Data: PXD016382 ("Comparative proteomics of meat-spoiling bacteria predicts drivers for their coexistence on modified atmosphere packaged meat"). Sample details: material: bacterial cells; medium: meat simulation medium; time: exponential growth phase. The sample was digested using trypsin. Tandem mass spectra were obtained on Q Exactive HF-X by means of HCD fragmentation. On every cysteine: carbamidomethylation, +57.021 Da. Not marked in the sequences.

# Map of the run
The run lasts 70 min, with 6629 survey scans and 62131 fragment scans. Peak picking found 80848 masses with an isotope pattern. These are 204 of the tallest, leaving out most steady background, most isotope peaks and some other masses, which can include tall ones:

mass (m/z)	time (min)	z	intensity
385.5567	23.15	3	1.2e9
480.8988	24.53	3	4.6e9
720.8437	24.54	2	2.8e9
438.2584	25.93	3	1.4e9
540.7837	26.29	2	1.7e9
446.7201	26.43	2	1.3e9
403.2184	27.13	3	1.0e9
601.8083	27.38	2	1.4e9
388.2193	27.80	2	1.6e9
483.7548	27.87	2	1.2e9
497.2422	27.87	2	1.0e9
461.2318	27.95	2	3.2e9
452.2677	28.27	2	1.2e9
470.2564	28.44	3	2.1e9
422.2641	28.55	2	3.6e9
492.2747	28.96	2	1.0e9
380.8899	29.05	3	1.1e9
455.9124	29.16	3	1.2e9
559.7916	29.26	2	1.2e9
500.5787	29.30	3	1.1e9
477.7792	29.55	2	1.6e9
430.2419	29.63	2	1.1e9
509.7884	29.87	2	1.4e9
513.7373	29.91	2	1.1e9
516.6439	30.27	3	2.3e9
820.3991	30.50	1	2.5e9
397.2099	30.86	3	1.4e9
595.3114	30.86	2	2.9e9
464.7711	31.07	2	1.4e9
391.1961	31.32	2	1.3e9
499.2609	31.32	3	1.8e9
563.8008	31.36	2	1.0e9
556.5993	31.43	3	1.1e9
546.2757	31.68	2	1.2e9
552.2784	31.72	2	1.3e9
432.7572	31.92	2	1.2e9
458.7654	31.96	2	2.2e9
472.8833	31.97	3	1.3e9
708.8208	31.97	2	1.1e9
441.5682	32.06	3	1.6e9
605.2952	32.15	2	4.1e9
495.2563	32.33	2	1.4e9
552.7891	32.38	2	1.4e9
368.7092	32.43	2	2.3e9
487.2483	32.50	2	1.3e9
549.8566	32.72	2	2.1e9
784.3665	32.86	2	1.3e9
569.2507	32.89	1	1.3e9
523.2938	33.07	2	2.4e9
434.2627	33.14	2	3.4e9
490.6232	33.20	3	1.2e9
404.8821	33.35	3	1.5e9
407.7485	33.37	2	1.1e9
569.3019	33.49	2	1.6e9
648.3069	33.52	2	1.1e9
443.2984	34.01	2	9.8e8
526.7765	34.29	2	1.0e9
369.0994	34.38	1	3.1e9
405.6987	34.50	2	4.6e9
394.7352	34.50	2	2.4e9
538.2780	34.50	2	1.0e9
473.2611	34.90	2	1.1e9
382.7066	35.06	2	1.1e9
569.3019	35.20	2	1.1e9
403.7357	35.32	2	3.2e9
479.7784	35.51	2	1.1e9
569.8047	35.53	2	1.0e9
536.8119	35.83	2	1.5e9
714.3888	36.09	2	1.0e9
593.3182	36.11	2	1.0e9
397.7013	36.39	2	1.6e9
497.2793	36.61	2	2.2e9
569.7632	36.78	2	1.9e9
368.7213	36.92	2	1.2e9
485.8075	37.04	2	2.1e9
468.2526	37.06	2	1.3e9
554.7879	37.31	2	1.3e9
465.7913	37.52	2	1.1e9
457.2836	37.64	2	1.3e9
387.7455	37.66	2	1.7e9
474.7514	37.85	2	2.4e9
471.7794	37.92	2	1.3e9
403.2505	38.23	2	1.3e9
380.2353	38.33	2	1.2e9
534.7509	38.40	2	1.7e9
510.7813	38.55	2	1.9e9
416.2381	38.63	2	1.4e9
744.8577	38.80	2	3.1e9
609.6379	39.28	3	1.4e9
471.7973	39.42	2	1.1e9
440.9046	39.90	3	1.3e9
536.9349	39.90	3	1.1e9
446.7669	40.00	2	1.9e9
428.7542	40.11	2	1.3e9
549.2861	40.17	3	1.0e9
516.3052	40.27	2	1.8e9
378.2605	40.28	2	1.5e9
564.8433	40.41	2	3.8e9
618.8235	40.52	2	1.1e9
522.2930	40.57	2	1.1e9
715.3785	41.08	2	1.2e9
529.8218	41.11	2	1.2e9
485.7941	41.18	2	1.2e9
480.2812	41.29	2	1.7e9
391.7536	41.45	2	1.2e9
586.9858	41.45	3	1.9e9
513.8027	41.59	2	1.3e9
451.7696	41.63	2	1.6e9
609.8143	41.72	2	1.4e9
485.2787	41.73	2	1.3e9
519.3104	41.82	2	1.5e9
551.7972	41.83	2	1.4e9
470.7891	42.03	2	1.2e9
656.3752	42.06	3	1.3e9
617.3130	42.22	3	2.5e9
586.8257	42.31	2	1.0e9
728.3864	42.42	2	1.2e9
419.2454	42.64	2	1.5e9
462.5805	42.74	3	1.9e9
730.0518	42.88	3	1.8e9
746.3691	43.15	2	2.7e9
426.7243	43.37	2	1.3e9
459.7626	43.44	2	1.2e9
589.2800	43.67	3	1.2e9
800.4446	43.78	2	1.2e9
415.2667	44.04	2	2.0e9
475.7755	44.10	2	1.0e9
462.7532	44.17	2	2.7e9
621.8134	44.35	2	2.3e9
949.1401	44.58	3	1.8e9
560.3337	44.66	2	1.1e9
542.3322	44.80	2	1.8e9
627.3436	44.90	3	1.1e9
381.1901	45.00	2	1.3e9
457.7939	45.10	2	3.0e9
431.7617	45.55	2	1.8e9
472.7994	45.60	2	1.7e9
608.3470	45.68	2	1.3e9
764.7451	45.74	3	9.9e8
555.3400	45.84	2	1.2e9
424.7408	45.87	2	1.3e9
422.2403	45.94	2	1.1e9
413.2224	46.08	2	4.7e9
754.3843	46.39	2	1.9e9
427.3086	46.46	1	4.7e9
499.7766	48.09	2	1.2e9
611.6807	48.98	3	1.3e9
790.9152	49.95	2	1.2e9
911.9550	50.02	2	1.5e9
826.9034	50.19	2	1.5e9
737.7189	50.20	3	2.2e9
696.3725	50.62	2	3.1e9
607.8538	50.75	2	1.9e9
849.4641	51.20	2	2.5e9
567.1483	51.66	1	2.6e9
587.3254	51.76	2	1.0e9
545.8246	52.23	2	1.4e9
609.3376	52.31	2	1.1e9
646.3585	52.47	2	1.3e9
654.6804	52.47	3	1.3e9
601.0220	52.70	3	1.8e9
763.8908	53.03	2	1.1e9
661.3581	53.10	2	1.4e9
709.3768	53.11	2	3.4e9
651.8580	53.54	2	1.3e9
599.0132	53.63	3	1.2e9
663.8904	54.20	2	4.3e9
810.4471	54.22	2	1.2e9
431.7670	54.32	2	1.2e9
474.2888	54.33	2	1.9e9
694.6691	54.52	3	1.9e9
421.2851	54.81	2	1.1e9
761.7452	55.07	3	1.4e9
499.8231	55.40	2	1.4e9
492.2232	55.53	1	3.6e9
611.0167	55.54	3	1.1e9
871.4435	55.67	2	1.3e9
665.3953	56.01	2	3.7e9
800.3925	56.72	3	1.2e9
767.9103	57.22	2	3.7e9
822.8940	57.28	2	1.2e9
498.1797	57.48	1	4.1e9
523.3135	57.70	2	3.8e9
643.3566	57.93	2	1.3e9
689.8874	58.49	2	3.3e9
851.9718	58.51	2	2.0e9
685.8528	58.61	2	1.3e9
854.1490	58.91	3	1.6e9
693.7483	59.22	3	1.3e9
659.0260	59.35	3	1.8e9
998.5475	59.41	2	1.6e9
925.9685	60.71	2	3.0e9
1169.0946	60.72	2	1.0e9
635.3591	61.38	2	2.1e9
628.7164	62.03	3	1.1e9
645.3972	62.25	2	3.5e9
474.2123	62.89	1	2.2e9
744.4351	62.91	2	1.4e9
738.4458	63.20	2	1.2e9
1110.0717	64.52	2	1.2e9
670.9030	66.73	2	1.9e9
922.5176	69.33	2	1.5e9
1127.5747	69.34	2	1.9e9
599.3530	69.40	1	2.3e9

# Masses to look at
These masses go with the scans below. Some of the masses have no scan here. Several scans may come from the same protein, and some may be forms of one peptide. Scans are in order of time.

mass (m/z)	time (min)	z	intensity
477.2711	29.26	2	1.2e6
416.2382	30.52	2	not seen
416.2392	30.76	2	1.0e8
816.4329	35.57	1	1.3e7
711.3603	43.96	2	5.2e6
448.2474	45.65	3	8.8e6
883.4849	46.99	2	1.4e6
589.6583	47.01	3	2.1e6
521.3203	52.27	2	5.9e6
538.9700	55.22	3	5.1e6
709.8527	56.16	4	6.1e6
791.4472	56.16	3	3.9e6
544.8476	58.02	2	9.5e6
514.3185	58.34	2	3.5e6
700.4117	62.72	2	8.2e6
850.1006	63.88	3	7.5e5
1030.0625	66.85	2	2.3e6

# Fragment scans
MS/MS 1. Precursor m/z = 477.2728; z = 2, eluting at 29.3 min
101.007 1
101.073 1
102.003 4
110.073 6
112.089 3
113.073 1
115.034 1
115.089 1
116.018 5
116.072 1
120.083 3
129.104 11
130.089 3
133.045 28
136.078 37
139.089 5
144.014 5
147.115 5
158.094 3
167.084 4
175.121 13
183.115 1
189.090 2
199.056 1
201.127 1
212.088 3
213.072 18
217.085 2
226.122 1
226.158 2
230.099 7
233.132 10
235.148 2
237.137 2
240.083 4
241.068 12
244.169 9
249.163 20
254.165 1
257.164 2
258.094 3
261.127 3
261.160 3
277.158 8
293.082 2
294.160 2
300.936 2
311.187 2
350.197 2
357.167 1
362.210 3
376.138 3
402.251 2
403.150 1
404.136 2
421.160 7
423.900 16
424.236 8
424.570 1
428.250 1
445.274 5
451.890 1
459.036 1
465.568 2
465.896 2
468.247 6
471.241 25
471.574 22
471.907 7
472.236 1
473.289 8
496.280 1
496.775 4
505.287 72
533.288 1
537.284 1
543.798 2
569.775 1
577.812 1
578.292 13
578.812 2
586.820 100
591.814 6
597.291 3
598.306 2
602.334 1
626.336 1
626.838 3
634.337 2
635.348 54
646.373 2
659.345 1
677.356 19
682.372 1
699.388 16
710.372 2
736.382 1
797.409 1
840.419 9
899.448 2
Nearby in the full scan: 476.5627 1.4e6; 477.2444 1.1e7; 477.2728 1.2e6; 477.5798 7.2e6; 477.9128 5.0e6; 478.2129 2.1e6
Fragment matches: no assignments
Top candidate: no reliable match

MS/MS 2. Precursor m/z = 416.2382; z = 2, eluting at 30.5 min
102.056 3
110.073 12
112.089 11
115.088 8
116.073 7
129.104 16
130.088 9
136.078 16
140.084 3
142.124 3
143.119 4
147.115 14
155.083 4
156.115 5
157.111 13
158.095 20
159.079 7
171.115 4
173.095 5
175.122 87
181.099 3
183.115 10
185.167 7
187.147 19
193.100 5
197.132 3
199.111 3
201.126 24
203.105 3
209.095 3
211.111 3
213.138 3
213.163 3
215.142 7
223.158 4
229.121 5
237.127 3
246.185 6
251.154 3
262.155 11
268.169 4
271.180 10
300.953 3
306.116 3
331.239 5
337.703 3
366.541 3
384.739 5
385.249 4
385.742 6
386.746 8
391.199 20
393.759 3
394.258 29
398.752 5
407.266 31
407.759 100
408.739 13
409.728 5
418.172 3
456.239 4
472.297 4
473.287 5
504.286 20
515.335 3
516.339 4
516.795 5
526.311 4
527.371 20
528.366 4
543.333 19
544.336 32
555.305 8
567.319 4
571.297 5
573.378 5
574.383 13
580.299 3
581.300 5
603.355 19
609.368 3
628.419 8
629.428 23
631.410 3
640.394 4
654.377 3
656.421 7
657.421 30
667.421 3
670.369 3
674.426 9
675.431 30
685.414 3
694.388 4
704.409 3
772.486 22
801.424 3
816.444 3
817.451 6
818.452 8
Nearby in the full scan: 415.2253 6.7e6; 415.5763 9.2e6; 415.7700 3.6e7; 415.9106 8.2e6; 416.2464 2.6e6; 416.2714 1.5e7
Fragment matches:
175.122,y1
262.155,y2
391.199,y3
504.286,y4
603.355,y5
229.121,b2
157.111,y1-H2O
158.095,y1-NH3
211.111,b2-H2O
102.056,a1
201.126,a2
112.089,imm R-NH3
Top candidate: EVVIESR (confidence 95%)
Source protein: 3'-5' exonuclease DinG (dinG, A0AAW9K8G3)

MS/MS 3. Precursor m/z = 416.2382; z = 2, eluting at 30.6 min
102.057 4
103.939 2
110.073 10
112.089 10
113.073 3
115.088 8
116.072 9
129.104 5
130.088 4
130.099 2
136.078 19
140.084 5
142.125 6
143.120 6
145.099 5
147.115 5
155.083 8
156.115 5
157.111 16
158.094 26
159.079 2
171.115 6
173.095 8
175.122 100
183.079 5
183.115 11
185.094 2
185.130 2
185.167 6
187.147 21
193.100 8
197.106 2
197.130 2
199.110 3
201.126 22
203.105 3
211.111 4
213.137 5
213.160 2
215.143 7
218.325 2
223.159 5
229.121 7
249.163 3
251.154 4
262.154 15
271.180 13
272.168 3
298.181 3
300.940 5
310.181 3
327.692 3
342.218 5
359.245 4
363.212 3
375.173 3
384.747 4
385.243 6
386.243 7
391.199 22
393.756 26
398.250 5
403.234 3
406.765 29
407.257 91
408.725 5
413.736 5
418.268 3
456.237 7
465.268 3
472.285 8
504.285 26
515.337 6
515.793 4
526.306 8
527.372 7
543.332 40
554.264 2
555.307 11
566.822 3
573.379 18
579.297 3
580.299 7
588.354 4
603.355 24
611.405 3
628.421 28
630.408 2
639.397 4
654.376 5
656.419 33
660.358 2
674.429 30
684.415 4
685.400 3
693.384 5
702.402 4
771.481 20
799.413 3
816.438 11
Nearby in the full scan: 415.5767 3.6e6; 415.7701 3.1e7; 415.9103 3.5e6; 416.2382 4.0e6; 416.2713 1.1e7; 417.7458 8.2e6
Same precursor as scan 2 and at about the same time. Recurring here: scan 2's b2, y1, y2, y3, y4 and y5.
Fragment matches:
175.122,y1
262.154,y2
391.199,y3
504.285,y4
603.355,y5
229.121,b2
157.111,y1-H2O
158.094,y1-NH3
684.415,y6-H2O
685.400,y6-NH3
211.111,b2-H2O
310.181,b3-H2O
102.057,a1
201.126,a2
112.089,imm R-NH3
Top candidate: EVVIESR (confidence 99%)
Source protein: 3'-5' exonuclease DinG (dinG, A0AAW9K8G3)
Looks chimeric with: ITTINNGKLDR (3+, m/z 415.58): b2 215.143, y3 403.234, y5 588.354, y6 702.402, y7 816.438

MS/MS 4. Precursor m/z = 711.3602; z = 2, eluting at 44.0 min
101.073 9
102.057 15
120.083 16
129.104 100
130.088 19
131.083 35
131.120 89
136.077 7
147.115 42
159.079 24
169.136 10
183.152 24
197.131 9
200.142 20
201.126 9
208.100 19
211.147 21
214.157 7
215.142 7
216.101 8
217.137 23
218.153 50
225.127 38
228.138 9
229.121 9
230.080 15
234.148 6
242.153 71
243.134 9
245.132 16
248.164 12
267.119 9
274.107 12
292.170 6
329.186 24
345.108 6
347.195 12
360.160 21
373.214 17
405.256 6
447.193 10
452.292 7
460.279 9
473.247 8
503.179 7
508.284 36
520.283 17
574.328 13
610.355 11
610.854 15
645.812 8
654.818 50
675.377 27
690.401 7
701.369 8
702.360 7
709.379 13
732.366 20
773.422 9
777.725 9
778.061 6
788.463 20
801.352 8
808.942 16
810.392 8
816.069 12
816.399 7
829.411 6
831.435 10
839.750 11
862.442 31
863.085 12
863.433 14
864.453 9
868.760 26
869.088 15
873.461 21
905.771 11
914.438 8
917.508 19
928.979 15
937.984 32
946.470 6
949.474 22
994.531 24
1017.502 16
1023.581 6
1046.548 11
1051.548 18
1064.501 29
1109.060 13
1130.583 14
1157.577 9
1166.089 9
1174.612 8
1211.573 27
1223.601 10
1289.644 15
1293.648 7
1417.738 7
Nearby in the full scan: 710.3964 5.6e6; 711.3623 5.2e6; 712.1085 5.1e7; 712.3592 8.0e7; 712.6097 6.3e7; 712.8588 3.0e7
Fragment matches:
147.115,y1
248.164,y2
508.284,y4
862.442,y7
949.474,y8
1064.501,y9
1211.573,y10
654.818,y11^2+
211.147,b2
473.247,b4
914.438,b8
129.104,y1-H2O
130.088,y1-NH3
645.812,y11-H2O^2+
183.152,a2
702.360,p-H2O^2+
360.160,int. PFD
447.193,int. PFDS
101.073,imm Q
102.057,imm E
120.083,imm F
136.077,imm Y
Top candidate: LPFDSPEQPYTK (confidence 99%)
Source protein: 3'-5' exonuclease DinG (dinG, A0AAW9K8G3)
Looks chimeric with: KYIADVPDFPEK (2+, m/z 711.38): b2 292.170, y3 373.214, b3 405.256, y4 520.283, y6 732.366, y7 831.435, y8 946.470, y9 1017.502, y10 1130.583, y11 1293.648

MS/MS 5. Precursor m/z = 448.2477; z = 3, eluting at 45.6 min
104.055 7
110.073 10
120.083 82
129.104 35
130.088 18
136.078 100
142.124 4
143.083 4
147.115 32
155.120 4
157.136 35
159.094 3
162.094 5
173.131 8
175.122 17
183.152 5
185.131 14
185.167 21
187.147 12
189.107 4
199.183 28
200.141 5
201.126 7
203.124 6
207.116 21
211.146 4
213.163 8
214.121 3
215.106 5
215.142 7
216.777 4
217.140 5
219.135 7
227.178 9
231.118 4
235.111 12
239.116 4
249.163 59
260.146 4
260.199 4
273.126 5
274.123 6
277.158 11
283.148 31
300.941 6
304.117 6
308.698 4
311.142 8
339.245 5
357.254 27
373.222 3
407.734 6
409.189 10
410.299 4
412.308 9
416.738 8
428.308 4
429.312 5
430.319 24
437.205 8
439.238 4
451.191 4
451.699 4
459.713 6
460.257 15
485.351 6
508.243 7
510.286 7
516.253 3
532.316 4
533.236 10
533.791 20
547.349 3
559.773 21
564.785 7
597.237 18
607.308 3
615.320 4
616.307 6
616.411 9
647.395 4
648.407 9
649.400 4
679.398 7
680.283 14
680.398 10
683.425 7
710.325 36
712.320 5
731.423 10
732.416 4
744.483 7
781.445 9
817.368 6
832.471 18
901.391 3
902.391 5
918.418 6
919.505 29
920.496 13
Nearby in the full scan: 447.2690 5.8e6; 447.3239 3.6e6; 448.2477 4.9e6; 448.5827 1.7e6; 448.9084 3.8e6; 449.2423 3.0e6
Fragment matches:
147.115,y1
260.199,y2
357.254,y3
485.351,y4
308.698,y5^2+
731.423,y6
832.471,y7
416.738,y7^2+
919.505,y8
460.257,y8^2+
533.791,y9^2+
615.320,y10^2+
277.158,b2
129.104,y1-H2O
130.088,y1-NH3
339.245,y3-H2O
407.734,y7-H2O^2+
249.163,a2
304.117,int. STD
451.191,int. FSTD
104.055,imm M
120.083,imm F
136.078,imm Y
Top candidate: LYFSTDMKPIK (confidence 99%)
Source protein: 3'-5' exonuclease DinG (dinG, A0AAW9K8G3)

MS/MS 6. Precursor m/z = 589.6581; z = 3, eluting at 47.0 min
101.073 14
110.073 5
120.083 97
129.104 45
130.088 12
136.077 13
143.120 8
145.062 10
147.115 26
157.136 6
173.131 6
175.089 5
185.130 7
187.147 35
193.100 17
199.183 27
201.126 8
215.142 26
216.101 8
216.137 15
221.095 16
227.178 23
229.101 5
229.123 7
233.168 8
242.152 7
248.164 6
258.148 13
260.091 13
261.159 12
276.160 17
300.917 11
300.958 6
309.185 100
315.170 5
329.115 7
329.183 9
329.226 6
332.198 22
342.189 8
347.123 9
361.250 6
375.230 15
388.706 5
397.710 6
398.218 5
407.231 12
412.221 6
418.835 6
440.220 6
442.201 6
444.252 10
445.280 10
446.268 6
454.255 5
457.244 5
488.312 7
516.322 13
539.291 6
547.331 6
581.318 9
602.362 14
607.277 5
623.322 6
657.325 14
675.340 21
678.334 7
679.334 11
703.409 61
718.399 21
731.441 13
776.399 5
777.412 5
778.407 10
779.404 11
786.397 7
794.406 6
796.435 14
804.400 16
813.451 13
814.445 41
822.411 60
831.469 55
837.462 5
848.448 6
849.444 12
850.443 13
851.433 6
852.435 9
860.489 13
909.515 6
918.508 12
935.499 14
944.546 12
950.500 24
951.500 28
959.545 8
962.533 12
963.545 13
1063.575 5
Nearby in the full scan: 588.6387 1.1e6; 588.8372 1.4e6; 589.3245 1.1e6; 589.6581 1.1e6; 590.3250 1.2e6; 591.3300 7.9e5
Fragment matches:
147.115,y1
276.160,y2
375.230,y3
488.312,y4
602.362,y5
703.409,y6
831.469,y7
944.546,y8
216.137,b2
329.226,b3
444.252,b4
675.340,b7
822.411,b8
935.499,b9
129.104,y1-H2O
130.088,y1-NH3
258.148,y2-H2O
813.451,y7-H2O
814.445,y7-NH3
407.231,y7-H2O^2+
581.318,y10-NH3^2+
657.325,b7-H2O
804.400,b8-H2O
260.091,int. DSG
347.123,int. DSGS
457.244,int. LQTN
101.073,imm Q
120.083,imm F
Top candidate: SKLDSGSFLQTNLVEK via the M+1 peak (confidence 99%)
Source protein: 3'-5' exonuclease DinG (dinG, A0AAW9K8G3)

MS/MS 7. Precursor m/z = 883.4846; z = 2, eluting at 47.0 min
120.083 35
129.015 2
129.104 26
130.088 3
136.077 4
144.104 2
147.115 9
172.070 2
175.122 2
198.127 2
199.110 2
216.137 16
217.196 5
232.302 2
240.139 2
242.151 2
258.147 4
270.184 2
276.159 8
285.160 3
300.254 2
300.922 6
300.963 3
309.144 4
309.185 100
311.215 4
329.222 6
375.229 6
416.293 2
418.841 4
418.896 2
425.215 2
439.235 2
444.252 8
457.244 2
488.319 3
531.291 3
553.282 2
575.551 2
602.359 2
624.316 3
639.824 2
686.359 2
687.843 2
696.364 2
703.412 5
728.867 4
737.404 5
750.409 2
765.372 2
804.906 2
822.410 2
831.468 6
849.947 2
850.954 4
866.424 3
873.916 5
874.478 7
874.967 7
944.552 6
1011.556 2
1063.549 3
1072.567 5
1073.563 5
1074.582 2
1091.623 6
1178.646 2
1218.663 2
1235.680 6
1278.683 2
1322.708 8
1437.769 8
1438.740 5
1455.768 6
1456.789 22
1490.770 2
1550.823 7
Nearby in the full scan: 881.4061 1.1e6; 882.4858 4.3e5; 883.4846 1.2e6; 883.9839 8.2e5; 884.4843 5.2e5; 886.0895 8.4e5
Fragment matches:
147.115,y1
276.159,y2
375.229,y3
488.319,y4
602.359,y5
703.412,y6
831.468,y7
944.552,y8
1091.623,y9
1178.646,y10
1235.680,y11
1322.708,y12
1550.823,y14
216.137,b2
329.222,b3
444.252,b4
822.410,b8
1063.549,b10
639.824,b12^2+
696.364,b13^2+
129.104,y1-H2O
130.088,y1-NH3
258.147,y2-H2O
1218.663,y11-NH3
198.127,b2-H2O
199.110,b2-NH3
311.215,b3-H2O
874.478,p-H2O^2+
874.967,p-NH3^2+
457.244,int. LQTN
120.083,imm F
Top candidate: SKLDSGSFLQTNLVEK (confidence 99%)
Source protein: 3'-5' exonuclease DinG (dinG, A0AAW9K8G3)

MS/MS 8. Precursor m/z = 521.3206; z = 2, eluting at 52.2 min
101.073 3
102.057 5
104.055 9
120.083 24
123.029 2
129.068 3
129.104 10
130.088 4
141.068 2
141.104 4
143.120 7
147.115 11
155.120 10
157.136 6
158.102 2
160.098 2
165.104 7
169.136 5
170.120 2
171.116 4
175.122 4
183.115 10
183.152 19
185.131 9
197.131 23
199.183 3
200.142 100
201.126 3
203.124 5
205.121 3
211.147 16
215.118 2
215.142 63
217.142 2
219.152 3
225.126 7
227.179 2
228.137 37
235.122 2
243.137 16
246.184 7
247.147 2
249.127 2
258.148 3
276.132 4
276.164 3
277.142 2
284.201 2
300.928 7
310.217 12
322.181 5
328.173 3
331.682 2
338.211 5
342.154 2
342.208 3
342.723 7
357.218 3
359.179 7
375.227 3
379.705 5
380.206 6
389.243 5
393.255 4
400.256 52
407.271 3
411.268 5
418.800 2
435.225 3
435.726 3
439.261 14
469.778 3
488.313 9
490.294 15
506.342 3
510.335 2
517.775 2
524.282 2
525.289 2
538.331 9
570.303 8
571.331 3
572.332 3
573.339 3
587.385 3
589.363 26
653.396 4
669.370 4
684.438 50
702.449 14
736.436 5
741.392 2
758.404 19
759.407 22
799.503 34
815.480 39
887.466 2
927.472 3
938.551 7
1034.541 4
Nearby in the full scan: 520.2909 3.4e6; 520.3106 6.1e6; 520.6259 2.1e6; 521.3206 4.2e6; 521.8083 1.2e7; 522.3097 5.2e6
Fragment matches:
147.115,y1
389.243,y3
490.294,y4
589.363,y5
702.449,y6
799.503,y7
400.256,y7^2+
243.137,b2
653.396,b6
129.104,y1-H2O
130.088,y1-NH3
258.148,y2-H2O
572.332,y5-NH3
684.438,y6-H2O
342.723,y6-H2O^2+
225.126,b2-H2O
322.181,b3-H2O
102.057,a1
215.142,a2
310.217,int. PLV
411.268,int. PLVT
Top candidate: ELPLVTLEK (confidence 95%)
Source protein: 3'-5' exonuclease DinG (dinG, A0AAW9K8G3)

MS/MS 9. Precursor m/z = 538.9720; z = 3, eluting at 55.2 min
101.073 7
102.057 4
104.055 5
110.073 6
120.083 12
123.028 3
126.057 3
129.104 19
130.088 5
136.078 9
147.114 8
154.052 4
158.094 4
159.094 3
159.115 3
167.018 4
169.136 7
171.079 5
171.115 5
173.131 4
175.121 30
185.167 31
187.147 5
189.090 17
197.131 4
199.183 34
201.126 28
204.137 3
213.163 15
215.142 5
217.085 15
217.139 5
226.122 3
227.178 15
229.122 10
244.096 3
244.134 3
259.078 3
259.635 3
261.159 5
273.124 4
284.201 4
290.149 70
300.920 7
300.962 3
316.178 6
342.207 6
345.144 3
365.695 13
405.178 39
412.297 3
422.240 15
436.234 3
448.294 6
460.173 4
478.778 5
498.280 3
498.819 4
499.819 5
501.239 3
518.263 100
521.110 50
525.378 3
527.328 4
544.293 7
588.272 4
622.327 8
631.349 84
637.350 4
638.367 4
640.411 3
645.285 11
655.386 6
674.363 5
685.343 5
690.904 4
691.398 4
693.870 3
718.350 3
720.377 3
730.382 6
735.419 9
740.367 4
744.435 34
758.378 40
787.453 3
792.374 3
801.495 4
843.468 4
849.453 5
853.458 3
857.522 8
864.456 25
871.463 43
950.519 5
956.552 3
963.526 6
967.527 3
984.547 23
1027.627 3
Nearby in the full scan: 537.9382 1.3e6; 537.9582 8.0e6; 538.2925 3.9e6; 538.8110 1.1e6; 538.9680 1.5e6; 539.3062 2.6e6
Fragment matches:
175.121,y1
290.149,y2
405.178,y3
518.263,y4
259.635,y4^2+
631.349,y5
316.178,y5^2+
744.435,y6
857.522,y7
1027.627,y9
217.085,b2
345.144,b3
460.173,b4
588.272,b5
645.285,b6
758.378,b7
871.463,b8
436.234,b8^2+
984.547,b9
158.094,y1-NH3
273.124,y2-NH3
501.239,y4-NH3
690.904,y12-H2O^2+
691.398,y12-NH3^2+
740.367,b7-H2O
853.458,b8-H2O
967.527,b9-NH3
189.090,a2
730.382,a7
843.468,a8
956.552,a9
171.115,int. GI
199.183,int. IL-CO
201.126,int. LD-CO
227.178,int. IL
229.122,int. LD
244.096,int. QD
244.134,int. DK
284.201,int. GIL
342.207,int. ILD
412.297,int. KGIL
101.073,imm Q
102.057,imm E
Top candidate: SEQDKGILLILDDR (confidence 90%)
Source protein: 3'-5' exonuclease DinG (dinG, A0AAW9K8G3)

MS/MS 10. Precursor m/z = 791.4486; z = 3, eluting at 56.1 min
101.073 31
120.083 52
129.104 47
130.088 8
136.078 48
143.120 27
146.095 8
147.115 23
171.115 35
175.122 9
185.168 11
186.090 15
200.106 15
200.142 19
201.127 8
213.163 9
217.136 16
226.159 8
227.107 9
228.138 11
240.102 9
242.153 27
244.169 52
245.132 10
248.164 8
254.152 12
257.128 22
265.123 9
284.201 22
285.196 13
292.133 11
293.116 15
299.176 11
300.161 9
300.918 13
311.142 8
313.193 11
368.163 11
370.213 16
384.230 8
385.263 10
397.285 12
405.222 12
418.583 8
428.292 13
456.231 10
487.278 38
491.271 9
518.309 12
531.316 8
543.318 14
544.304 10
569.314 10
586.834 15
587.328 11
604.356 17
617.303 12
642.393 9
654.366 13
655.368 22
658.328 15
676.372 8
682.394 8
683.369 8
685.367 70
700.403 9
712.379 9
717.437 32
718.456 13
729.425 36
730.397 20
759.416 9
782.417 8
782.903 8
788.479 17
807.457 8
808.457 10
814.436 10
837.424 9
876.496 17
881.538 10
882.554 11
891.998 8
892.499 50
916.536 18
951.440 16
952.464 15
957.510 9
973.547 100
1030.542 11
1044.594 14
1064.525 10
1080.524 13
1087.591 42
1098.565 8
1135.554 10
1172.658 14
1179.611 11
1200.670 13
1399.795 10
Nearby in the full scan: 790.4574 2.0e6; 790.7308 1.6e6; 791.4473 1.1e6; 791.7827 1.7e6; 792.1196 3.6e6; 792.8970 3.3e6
Fragment matches:
147.115,y1
244.169,y2
428.292,y4
543.318,y5
642.393,y6
729.425,y7
876.496,y8
973.547,y9
487.278,y9^2+
1087.591,y10
544.304,y10^2+
1200.670,y11
200.142,b2
491.271,b4
604.356,b5
717.437,b6
788.479,b7
916.536,b8
1044.594,b9
1172.658,b10
586.834,b10^2+
1399.795,b12
129.104,y1-H2O
130.088,y1-NH3
226.159,y2-H2O
587.328,b5-NH3
700.403,b6-NH3
300.161,int. DAL
313.193,int. LAQ
370.213,int. QQL
405.222,int. YQL
617.303,int. PFSVDA
101.073,imm Q
120.083,imm F
136.078,imm Y
Top candidate: AKYQLLAQQQLNPFSVDALPK (confidence 99%)
Source protein: 3'-5' exonuclease DinG (dinG, A0AAW9K8G3)

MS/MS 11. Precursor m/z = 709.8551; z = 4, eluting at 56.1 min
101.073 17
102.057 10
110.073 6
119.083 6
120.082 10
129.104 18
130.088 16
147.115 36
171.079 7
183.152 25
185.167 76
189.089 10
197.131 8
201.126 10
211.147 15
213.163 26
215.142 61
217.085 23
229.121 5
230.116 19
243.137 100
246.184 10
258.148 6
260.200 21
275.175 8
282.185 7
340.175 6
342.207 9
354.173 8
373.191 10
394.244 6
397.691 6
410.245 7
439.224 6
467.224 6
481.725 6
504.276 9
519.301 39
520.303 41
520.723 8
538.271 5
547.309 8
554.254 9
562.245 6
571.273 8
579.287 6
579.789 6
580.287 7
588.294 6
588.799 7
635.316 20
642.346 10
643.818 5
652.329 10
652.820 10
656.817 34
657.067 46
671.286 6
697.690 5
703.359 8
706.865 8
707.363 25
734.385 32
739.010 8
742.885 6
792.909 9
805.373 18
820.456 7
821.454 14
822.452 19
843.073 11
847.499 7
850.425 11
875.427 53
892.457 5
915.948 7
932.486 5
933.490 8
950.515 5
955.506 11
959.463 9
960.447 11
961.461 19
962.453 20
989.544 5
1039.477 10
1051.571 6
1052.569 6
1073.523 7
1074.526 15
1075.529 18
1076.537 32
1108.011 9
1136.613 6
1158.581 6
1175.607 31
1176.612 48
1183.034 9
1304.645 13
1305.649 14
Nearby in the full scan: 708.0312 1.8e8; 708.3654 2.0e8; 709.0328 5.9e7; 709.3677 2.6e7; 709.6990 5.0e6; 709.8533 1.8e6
Fragment matches:
147.115,y1
260.200,y2
394.244,y6^2+
989.544,y8
1136.613,y9
642.346,y10^2+
706.865,y11^2+
792.909,y13^2+
850.425,y14^2+
915.948,y15^2+
959.463,y16^2+
1039.477,y17^2+
1108.011,y18^2+
739.010,y18^3+
805.373,y20^3+
843.073,y21^3+
875.427,y22^3+
656.817,y22^4+
213.163,b2
129.104,y1-H2O
130.088,y1-NH3
185.167,a2
282.185,int. PLA
410.245,int. PLAQ
547.309,int. PLAQH
101.073,imm Q
102.057,imm E
110.073,imm H
120.082,imm F
657.067,y22^4+ M+1
Top candidate: LVPLAQHCSMDTAEFFSDRLEELK (confidence 99%)
Source protein: 3'-5' exonuclease DinG (dinG, A0AAW9K8G3)

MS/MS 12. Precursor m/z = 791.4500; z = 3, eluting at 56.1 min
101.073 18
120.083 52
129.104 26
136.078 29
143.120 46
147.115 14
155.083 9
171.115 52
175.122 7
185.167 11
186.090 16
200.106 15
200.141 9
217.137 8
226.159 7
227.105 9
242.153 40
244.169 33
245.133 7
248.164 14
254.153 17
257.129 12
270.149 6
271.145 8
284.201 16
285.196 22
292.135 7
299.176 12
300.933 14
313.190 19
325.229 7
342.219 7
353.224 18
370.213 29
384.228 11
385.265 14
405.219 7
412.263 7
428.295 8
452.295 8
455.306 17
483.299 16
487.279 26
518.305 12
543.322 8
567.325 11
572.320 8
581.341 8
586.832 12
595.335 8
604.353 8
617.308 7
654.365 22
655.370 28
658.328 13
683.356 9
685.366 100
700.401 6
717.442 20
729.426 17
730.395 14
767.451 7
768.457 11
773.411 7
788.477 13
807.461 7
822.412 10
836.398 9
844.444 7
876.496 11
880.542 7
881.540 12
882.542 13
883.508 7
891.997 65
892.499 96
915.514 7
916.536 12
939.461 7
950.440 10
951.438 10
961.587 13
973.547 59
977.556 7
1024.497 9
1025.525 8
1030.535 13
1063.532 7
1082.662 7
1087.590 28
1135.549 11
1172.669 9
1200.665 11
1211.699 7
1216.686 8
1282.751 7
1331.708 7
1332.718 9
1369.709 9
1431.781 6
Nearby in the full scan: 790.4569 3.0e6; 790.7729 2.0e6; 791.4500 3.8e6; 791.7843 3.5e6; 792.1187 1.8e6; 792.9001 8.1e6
Same precursor as scan 10 and at about the same time. The peaks in common include scan 10's y4, y5, y7, y8, y9, y9^2+, y10 and y11.
Fragment matches:
147.115,y1
244.169,y2
428.295,y4
543.322,y5
729.426,y7
876.496,y8
973.547,y9
487.279,y9^2+
1087.590,y10
1200.665,y11
200.141,b2
604.353,b5
717.442,b6
788.477,b7
916.536,b8
1172.669,b10
586.832,b10^2+
700.401,b12^2+
915.514,b16^2+
129.104,y1-H2O
226.159,y2-H2O
313.190,y6-NH3^2+
370.213,int. QQL
405.219,int. YQL
518.305,int. YQLL
101.073,imm Q
120.083,imm F
136.078,imm Y
Top candidate: AKYQLLAQQQLNPFSVDALPK (confidence 99%)
Source protein: 3'-5' exonuclease DinG (dinG, A0AAW9K8G3)

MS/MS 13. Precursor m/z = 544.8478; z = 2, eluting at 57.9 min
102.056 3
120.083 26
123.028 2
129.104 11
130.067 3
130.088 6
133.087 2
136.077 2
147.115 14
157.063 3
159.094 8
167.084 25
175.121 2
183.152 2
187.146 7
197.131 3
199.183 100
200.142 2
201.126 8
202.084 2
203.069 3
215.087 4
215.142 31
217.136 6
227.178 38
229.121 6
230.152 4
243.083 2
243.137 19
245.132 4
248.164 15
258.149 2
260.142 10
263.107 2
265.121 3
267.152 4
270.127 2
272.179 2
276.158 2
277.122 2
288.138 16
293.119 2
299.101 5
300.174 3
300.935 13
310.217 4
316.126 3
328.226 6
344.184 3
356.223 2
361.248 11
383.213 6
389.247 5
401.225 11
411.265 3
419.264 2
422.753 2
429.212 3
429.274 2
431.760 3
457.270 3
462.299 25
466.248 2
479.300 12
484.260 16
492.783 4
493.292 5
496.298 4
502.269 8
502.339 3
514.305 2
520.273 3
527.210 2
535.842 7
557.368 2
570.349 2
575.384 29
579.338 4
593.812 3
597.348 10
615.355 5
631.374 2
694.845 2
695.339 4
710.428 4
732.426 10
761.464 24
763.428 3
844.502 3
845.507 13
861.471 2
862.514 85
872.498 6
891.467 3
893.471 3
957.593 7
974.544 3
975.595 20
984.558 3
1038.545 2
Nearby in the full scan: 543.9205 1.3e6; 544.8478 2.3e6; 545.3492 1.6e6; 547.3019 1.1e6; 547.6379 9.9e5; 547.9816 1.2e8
Fragment matches:
147.115,y1
248.164,y2
361.248,y3
462.299,y4
575.384,y5
761.464,y6
862.514,y7
431.760,y7^2+
975.595,y8
227.178,b2
328.226,b3
514.305,b4
129.104,y1-H2O
130.088,y1-NH3
230.152,y2-H2O
557.368,y5-H2O
844.502,y7-H2O
422.753,y7-H2O^2+
957.593,y8-H2O
479.300,y8-H2O^2+
310.217,b3-H2O
496.298,b4-H2O
710.428,b6-H2O
199.183,a2
535.842,p-H2O^2+
187.146,int. LT-CO
197.131,int. LT-H2O
215.142,int. LT
260.142,int. TW-CO
270.127,int. TW-H2O
272.179,int. WL-CO
288.138,int. TW
300.174,int. WL
383.213,int. LTW-H2O
401.225,int. LTW
429.274,int. LTIT
502.269,int. TWLT
159.094,imm W
Top candidate: ILTWLTITK (confidence 99%)
Source protein: 3'-5' exonuclease DinG (dinG, A0AAW9K8G3)

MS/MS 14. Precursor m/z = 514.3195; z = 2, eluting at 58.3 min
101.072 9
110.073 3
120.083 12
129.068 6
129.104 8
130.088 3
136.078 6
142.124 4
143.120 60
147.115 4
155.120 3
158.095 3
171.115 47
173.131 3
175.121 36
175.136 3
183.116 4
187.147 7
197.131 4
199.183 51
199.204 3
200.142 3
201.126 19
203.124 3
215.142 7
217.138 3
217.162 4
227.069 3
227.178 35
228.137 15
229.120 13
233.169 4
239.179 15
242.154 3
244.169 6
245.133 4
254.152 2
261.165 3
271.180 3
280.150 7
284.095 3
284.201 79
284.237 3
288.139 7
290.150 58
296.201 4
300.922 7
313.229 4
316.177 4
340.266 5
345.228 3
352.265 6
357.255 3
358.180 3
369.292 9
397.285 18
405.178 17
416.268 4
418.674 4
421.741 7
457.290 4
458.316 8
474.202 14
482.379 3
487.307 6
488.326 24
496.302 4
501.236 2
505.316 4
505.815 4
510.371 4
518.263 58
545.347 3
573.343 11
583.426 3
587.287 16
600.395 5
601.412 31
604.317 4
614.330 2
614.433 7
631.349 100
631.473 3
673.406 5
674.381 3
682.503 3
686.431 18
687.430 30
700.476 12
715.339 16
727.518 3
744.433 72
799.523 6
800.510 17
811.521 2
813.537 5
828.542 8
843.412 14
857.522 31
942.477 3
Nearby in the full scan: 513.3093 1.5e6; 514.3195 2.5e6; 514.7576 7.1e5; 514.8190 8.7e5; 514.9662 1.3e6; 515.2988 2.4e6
Against scan 9, the neutral mass is about 587.27 Da lighter. Shared peaks include scan 9's y1, y2, y3, y4, y5, y5^2+, y6 and y7. Shifted by that mass: scan 9's b8 to 284.201 (b3 here), b9 to 397.285 (b4 here).
Fragment matches:
175.121,y1
290.150,y2
405.178,y3
518.263,y4
631.349,y5
316.177,y5^2+
744.433,y6
857.522,y7
171.115,b2
284.201,b3
397.285,b4
510.371,b5
158.095,y1-NH3
501.236,y4-NH3
143.120,a2
369.292,a4
482.379,a5
505.316,p-H2O^2+
199.183,int. IL-CO
201.126,int. LD-CO
227.178,int. IL
229.120,int. LD
340.266,int. ILL
505.815,p-H2O^2+ M+1
Top candidate: GILLILDDR (confidence 99%)
Source protein: 3'-5' exonuclease DinG (dinG, A0AAW9K8G3)
Looks chimeric with: SRDDLQQVISLLR (3+, m/z 514.97): b4 474.202, y4 488.326, b5 587.287, y5 601.412, y6 700.476, y7 828.542, b7 843.412, b8 942.477

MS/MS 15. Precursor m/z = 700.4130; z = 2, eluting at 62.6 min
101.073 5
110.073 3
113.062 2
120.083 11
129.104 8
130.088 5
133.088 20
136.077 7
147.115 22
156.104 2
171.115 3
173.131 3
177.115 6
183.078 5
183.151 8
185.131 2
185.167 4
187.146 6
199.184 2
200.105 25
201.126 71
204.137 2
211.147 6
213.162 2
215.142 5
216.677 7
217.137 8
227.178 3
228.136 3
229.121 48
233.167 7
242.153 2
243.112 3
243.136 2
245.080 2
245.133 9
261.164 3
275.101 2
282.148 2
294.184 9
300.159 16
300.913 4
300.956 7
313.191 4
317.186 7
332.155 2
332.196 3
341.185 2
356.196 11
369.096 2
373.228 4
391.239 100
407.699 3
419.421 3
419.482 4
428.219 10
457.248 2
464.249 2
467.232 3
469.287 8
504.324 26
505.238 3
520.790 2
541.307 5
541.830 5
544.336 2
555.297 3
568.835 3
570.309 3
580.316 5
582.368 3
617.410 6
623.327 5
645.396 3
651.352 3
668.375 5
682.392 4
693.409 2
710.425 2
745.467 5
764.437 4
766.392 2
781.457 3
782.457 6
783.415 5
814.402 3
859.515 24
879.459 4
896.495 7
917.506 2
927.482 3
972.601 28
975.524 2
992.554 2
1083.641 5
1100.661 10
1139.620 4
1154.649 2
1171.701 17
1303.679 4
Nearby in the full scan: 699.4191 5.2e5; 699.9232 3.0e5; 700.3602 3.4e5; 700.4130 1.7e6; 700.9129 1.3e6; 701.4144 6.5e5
Fragment matches:
147.115,y1
294.184,y2
391.239,y3
504.324,y4
617.410,y5
745.467,y6
859.515,y7
972.601,y8
1100.661,y9
1171.701,y10
229.121,b2
300.159,b3
428.219,b4
541.307,b5
783.415,b7
896.495,b8
129.104,y1-H2O
130.088,y1-NH3
373.228,y3-H2O
1083.641,y9-NH3
282.148,b3-H2O
992.554,b9-NH3
201.126,a2
183.151,int. LP-CO
185.131,int. IA
199.184,int. LL-CO
200.105,int. AQ
211.147,int. LP
217.137,int. PF-CO
227.178,int. LL
228.136,int. LN
242.153,int. QL
243.112,int. NQ
245.133,int. PF
313.191,int. IAQ
356.196,int. QLN
469.287,int. LNQL
101.073,imm Q
120.083,imm F
Top candidate: DIAQLNQLLPFK (confidence 99%)
Source protein: 3'-5' exonuclease DinG (dinG, A0AAW9K8G3)

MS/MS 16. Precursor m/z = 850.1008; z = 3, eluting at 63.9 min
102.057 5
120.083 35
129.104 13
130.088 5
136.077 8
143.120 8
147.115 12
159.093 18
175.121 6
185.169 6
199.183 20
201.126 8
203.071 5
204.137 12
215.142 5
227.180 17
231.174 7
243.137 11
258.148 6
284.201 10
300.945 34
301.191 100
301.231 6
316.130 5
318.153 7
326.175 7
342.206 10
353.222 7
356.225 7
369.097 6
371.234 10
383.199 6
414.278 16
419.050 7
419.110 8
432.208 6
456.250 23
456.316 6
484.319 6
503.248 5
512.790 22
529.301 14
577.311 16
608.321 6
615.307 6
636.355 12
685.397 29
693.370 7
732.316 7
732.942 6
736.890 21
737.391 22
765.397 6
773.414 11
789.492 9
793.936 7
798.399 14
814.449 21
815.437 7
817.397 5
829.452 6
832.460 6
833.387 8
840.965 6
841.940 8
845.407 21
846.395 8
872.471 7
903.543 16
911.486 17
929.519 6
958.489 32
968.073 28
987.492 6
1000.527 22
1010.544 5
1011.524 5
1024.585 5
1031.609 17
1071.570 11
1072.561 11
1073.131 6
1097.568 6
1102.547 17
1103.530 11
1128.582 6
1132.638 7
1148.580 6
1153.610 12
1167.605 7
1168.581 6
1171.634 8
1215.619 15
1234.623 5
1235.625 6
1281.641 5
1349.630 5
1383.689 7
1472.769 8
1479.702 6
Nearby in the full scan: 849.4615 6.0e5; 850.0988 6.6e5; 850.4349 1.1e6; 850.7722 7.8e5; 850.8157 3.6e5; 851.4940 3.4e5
Fragment matches:
147.115,y1
204.137,y2
301.191,y3
414.278,y4
529.301,y5
685.397,y7
814.449,y8
1000.527,y9
1234.623,y11
1349.630,y12
432.208,b3
503.248,b4
732.316,b7
845.407,b8
958.489,b9
1071.570,b10
1128.582,b11
129.104,y1-H2O
130.088,y1-NH3
1383.689,b14-H2O
284.201,int. GIL
326.175,int. DLP
383.199,int. DLPG
102.057,imm E
120.083,imm F
159.093,imm W
1235.625,y11 M+1
Top candidate: FFHAN(deam)GGILLGADSFWEGVDLPGK (confidence 95%)
Source protein: 3'-5' exonuclease DinG (dinG, A0AAW9K8G3)

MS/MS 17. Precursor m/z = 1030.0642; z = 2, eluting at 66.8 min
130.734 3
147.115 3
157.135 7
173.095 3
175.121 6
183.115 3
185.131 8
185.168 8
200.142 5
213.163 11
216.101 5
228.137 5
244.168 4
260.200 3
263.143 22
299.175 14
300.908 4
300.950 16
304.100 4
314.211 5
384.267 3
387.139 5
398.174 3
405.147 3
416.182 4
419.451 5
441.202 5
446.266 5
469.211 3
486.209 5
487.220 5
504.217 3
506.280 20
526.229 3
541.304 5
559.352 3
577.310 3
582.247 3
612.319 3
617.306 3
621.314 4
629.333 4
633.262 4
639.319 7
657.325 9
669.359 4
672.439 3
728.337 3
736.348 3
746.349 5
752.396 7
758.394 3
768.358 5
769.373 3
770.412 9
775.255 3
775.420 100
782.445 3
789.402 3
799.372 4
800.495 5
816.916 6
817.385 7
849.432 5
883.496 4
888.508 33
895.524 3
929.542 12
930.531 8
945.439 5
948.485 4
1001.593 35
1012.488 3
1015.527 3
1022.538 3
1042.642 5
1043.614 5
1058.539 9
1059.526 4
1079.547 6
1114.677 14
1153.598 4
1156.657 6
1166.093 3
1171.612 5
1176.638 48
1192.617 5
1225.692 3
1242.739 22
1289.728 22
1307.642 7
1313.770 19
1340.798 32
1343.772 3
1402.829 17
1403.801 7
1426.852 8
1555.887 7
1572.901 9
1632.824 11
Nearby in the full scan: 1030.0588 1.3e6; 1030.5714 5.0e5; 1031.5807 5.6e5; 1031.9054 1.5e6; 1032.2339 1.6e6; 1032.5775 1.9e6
Fragment matches:
175.121,y1
506.280,y4
577.310,y5
775.420,y7
888.508,y8
1001.593,y9
1114.677,y10
1242.739,y11
1313.770,y12
1426.852,y13
1555.887,y14
304.100,b3
405.147,b4
504.217,b5
633.262,b6
746.349,b7
817.385,b8
945.439,b9
1058.539,b10
1171.612,b11
758.394,y7-NH3
1225.692,y11-NH3
387.139,b4-H2O
486.209,b5-H2O
728.337,b7-H2O
799.372,b8-H2O
1153.598,b11-H2O
157.135,int. LA-CO
173.095,int. TA
185.131,int. LA
Top candidate: GMDTVELAQILLPTAPSFR (confidence 99%)
Source protein: 3'-5' exonuclease DinG (dinG, A0AAW9K8G3)

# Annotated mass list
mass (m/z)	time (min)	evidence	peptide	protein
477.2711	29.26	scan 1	unassigned	-
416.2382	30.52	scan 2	EVVIESR	dinG
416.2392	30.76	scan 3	EVVIESR	dinG
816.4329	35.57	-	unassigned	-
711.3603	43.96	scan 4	LPFDSPEQPYTK	dinG
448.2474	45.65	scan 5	LYFSTDMKPIK	dinG
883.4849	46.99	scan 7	SKLDSGSFLQTNLVEK	dinG
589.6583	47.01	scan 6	SKLDSGSFLQTNLVEK via the M+1 peak	dinG
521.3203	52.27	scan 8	ELPLVTLEK	dinG
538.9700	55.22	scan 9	SEQDKGILLILDDR	dinG
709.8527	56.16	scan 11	LVPLAQHCSMDTAEFFSDRLEELK	dinG
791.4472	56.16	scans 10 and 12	AKYQLLAQQQLNPFSVDALPK	dinG
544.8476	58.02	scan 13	ILTWLTITK	dinG
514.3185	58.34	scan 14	GILLILDDR	dinG
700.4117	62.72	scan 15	DIAQLNQLLPFK	dinG
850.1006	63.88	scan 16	FFHAN(deam)GGILLGADSFWEGVDLPGK	dinG
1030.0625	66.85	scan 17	GMDTVELAQILLPTAPSFR	dinG

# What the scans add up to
- Scans 2, 3, 4, 5, 6, 7, 8, 9, 10, 11, 12, 13, 14, 15, 16 and 17: 13 peptides of 3'-5' exonuclease DinG (dinG, A0AAW9K8G3). These scans cover residues 120-138, 176-208, 230-236, 329-340, 378-386, 664-679, 725-735, 805-828, 838-870 and 885-898 of its 935 residues.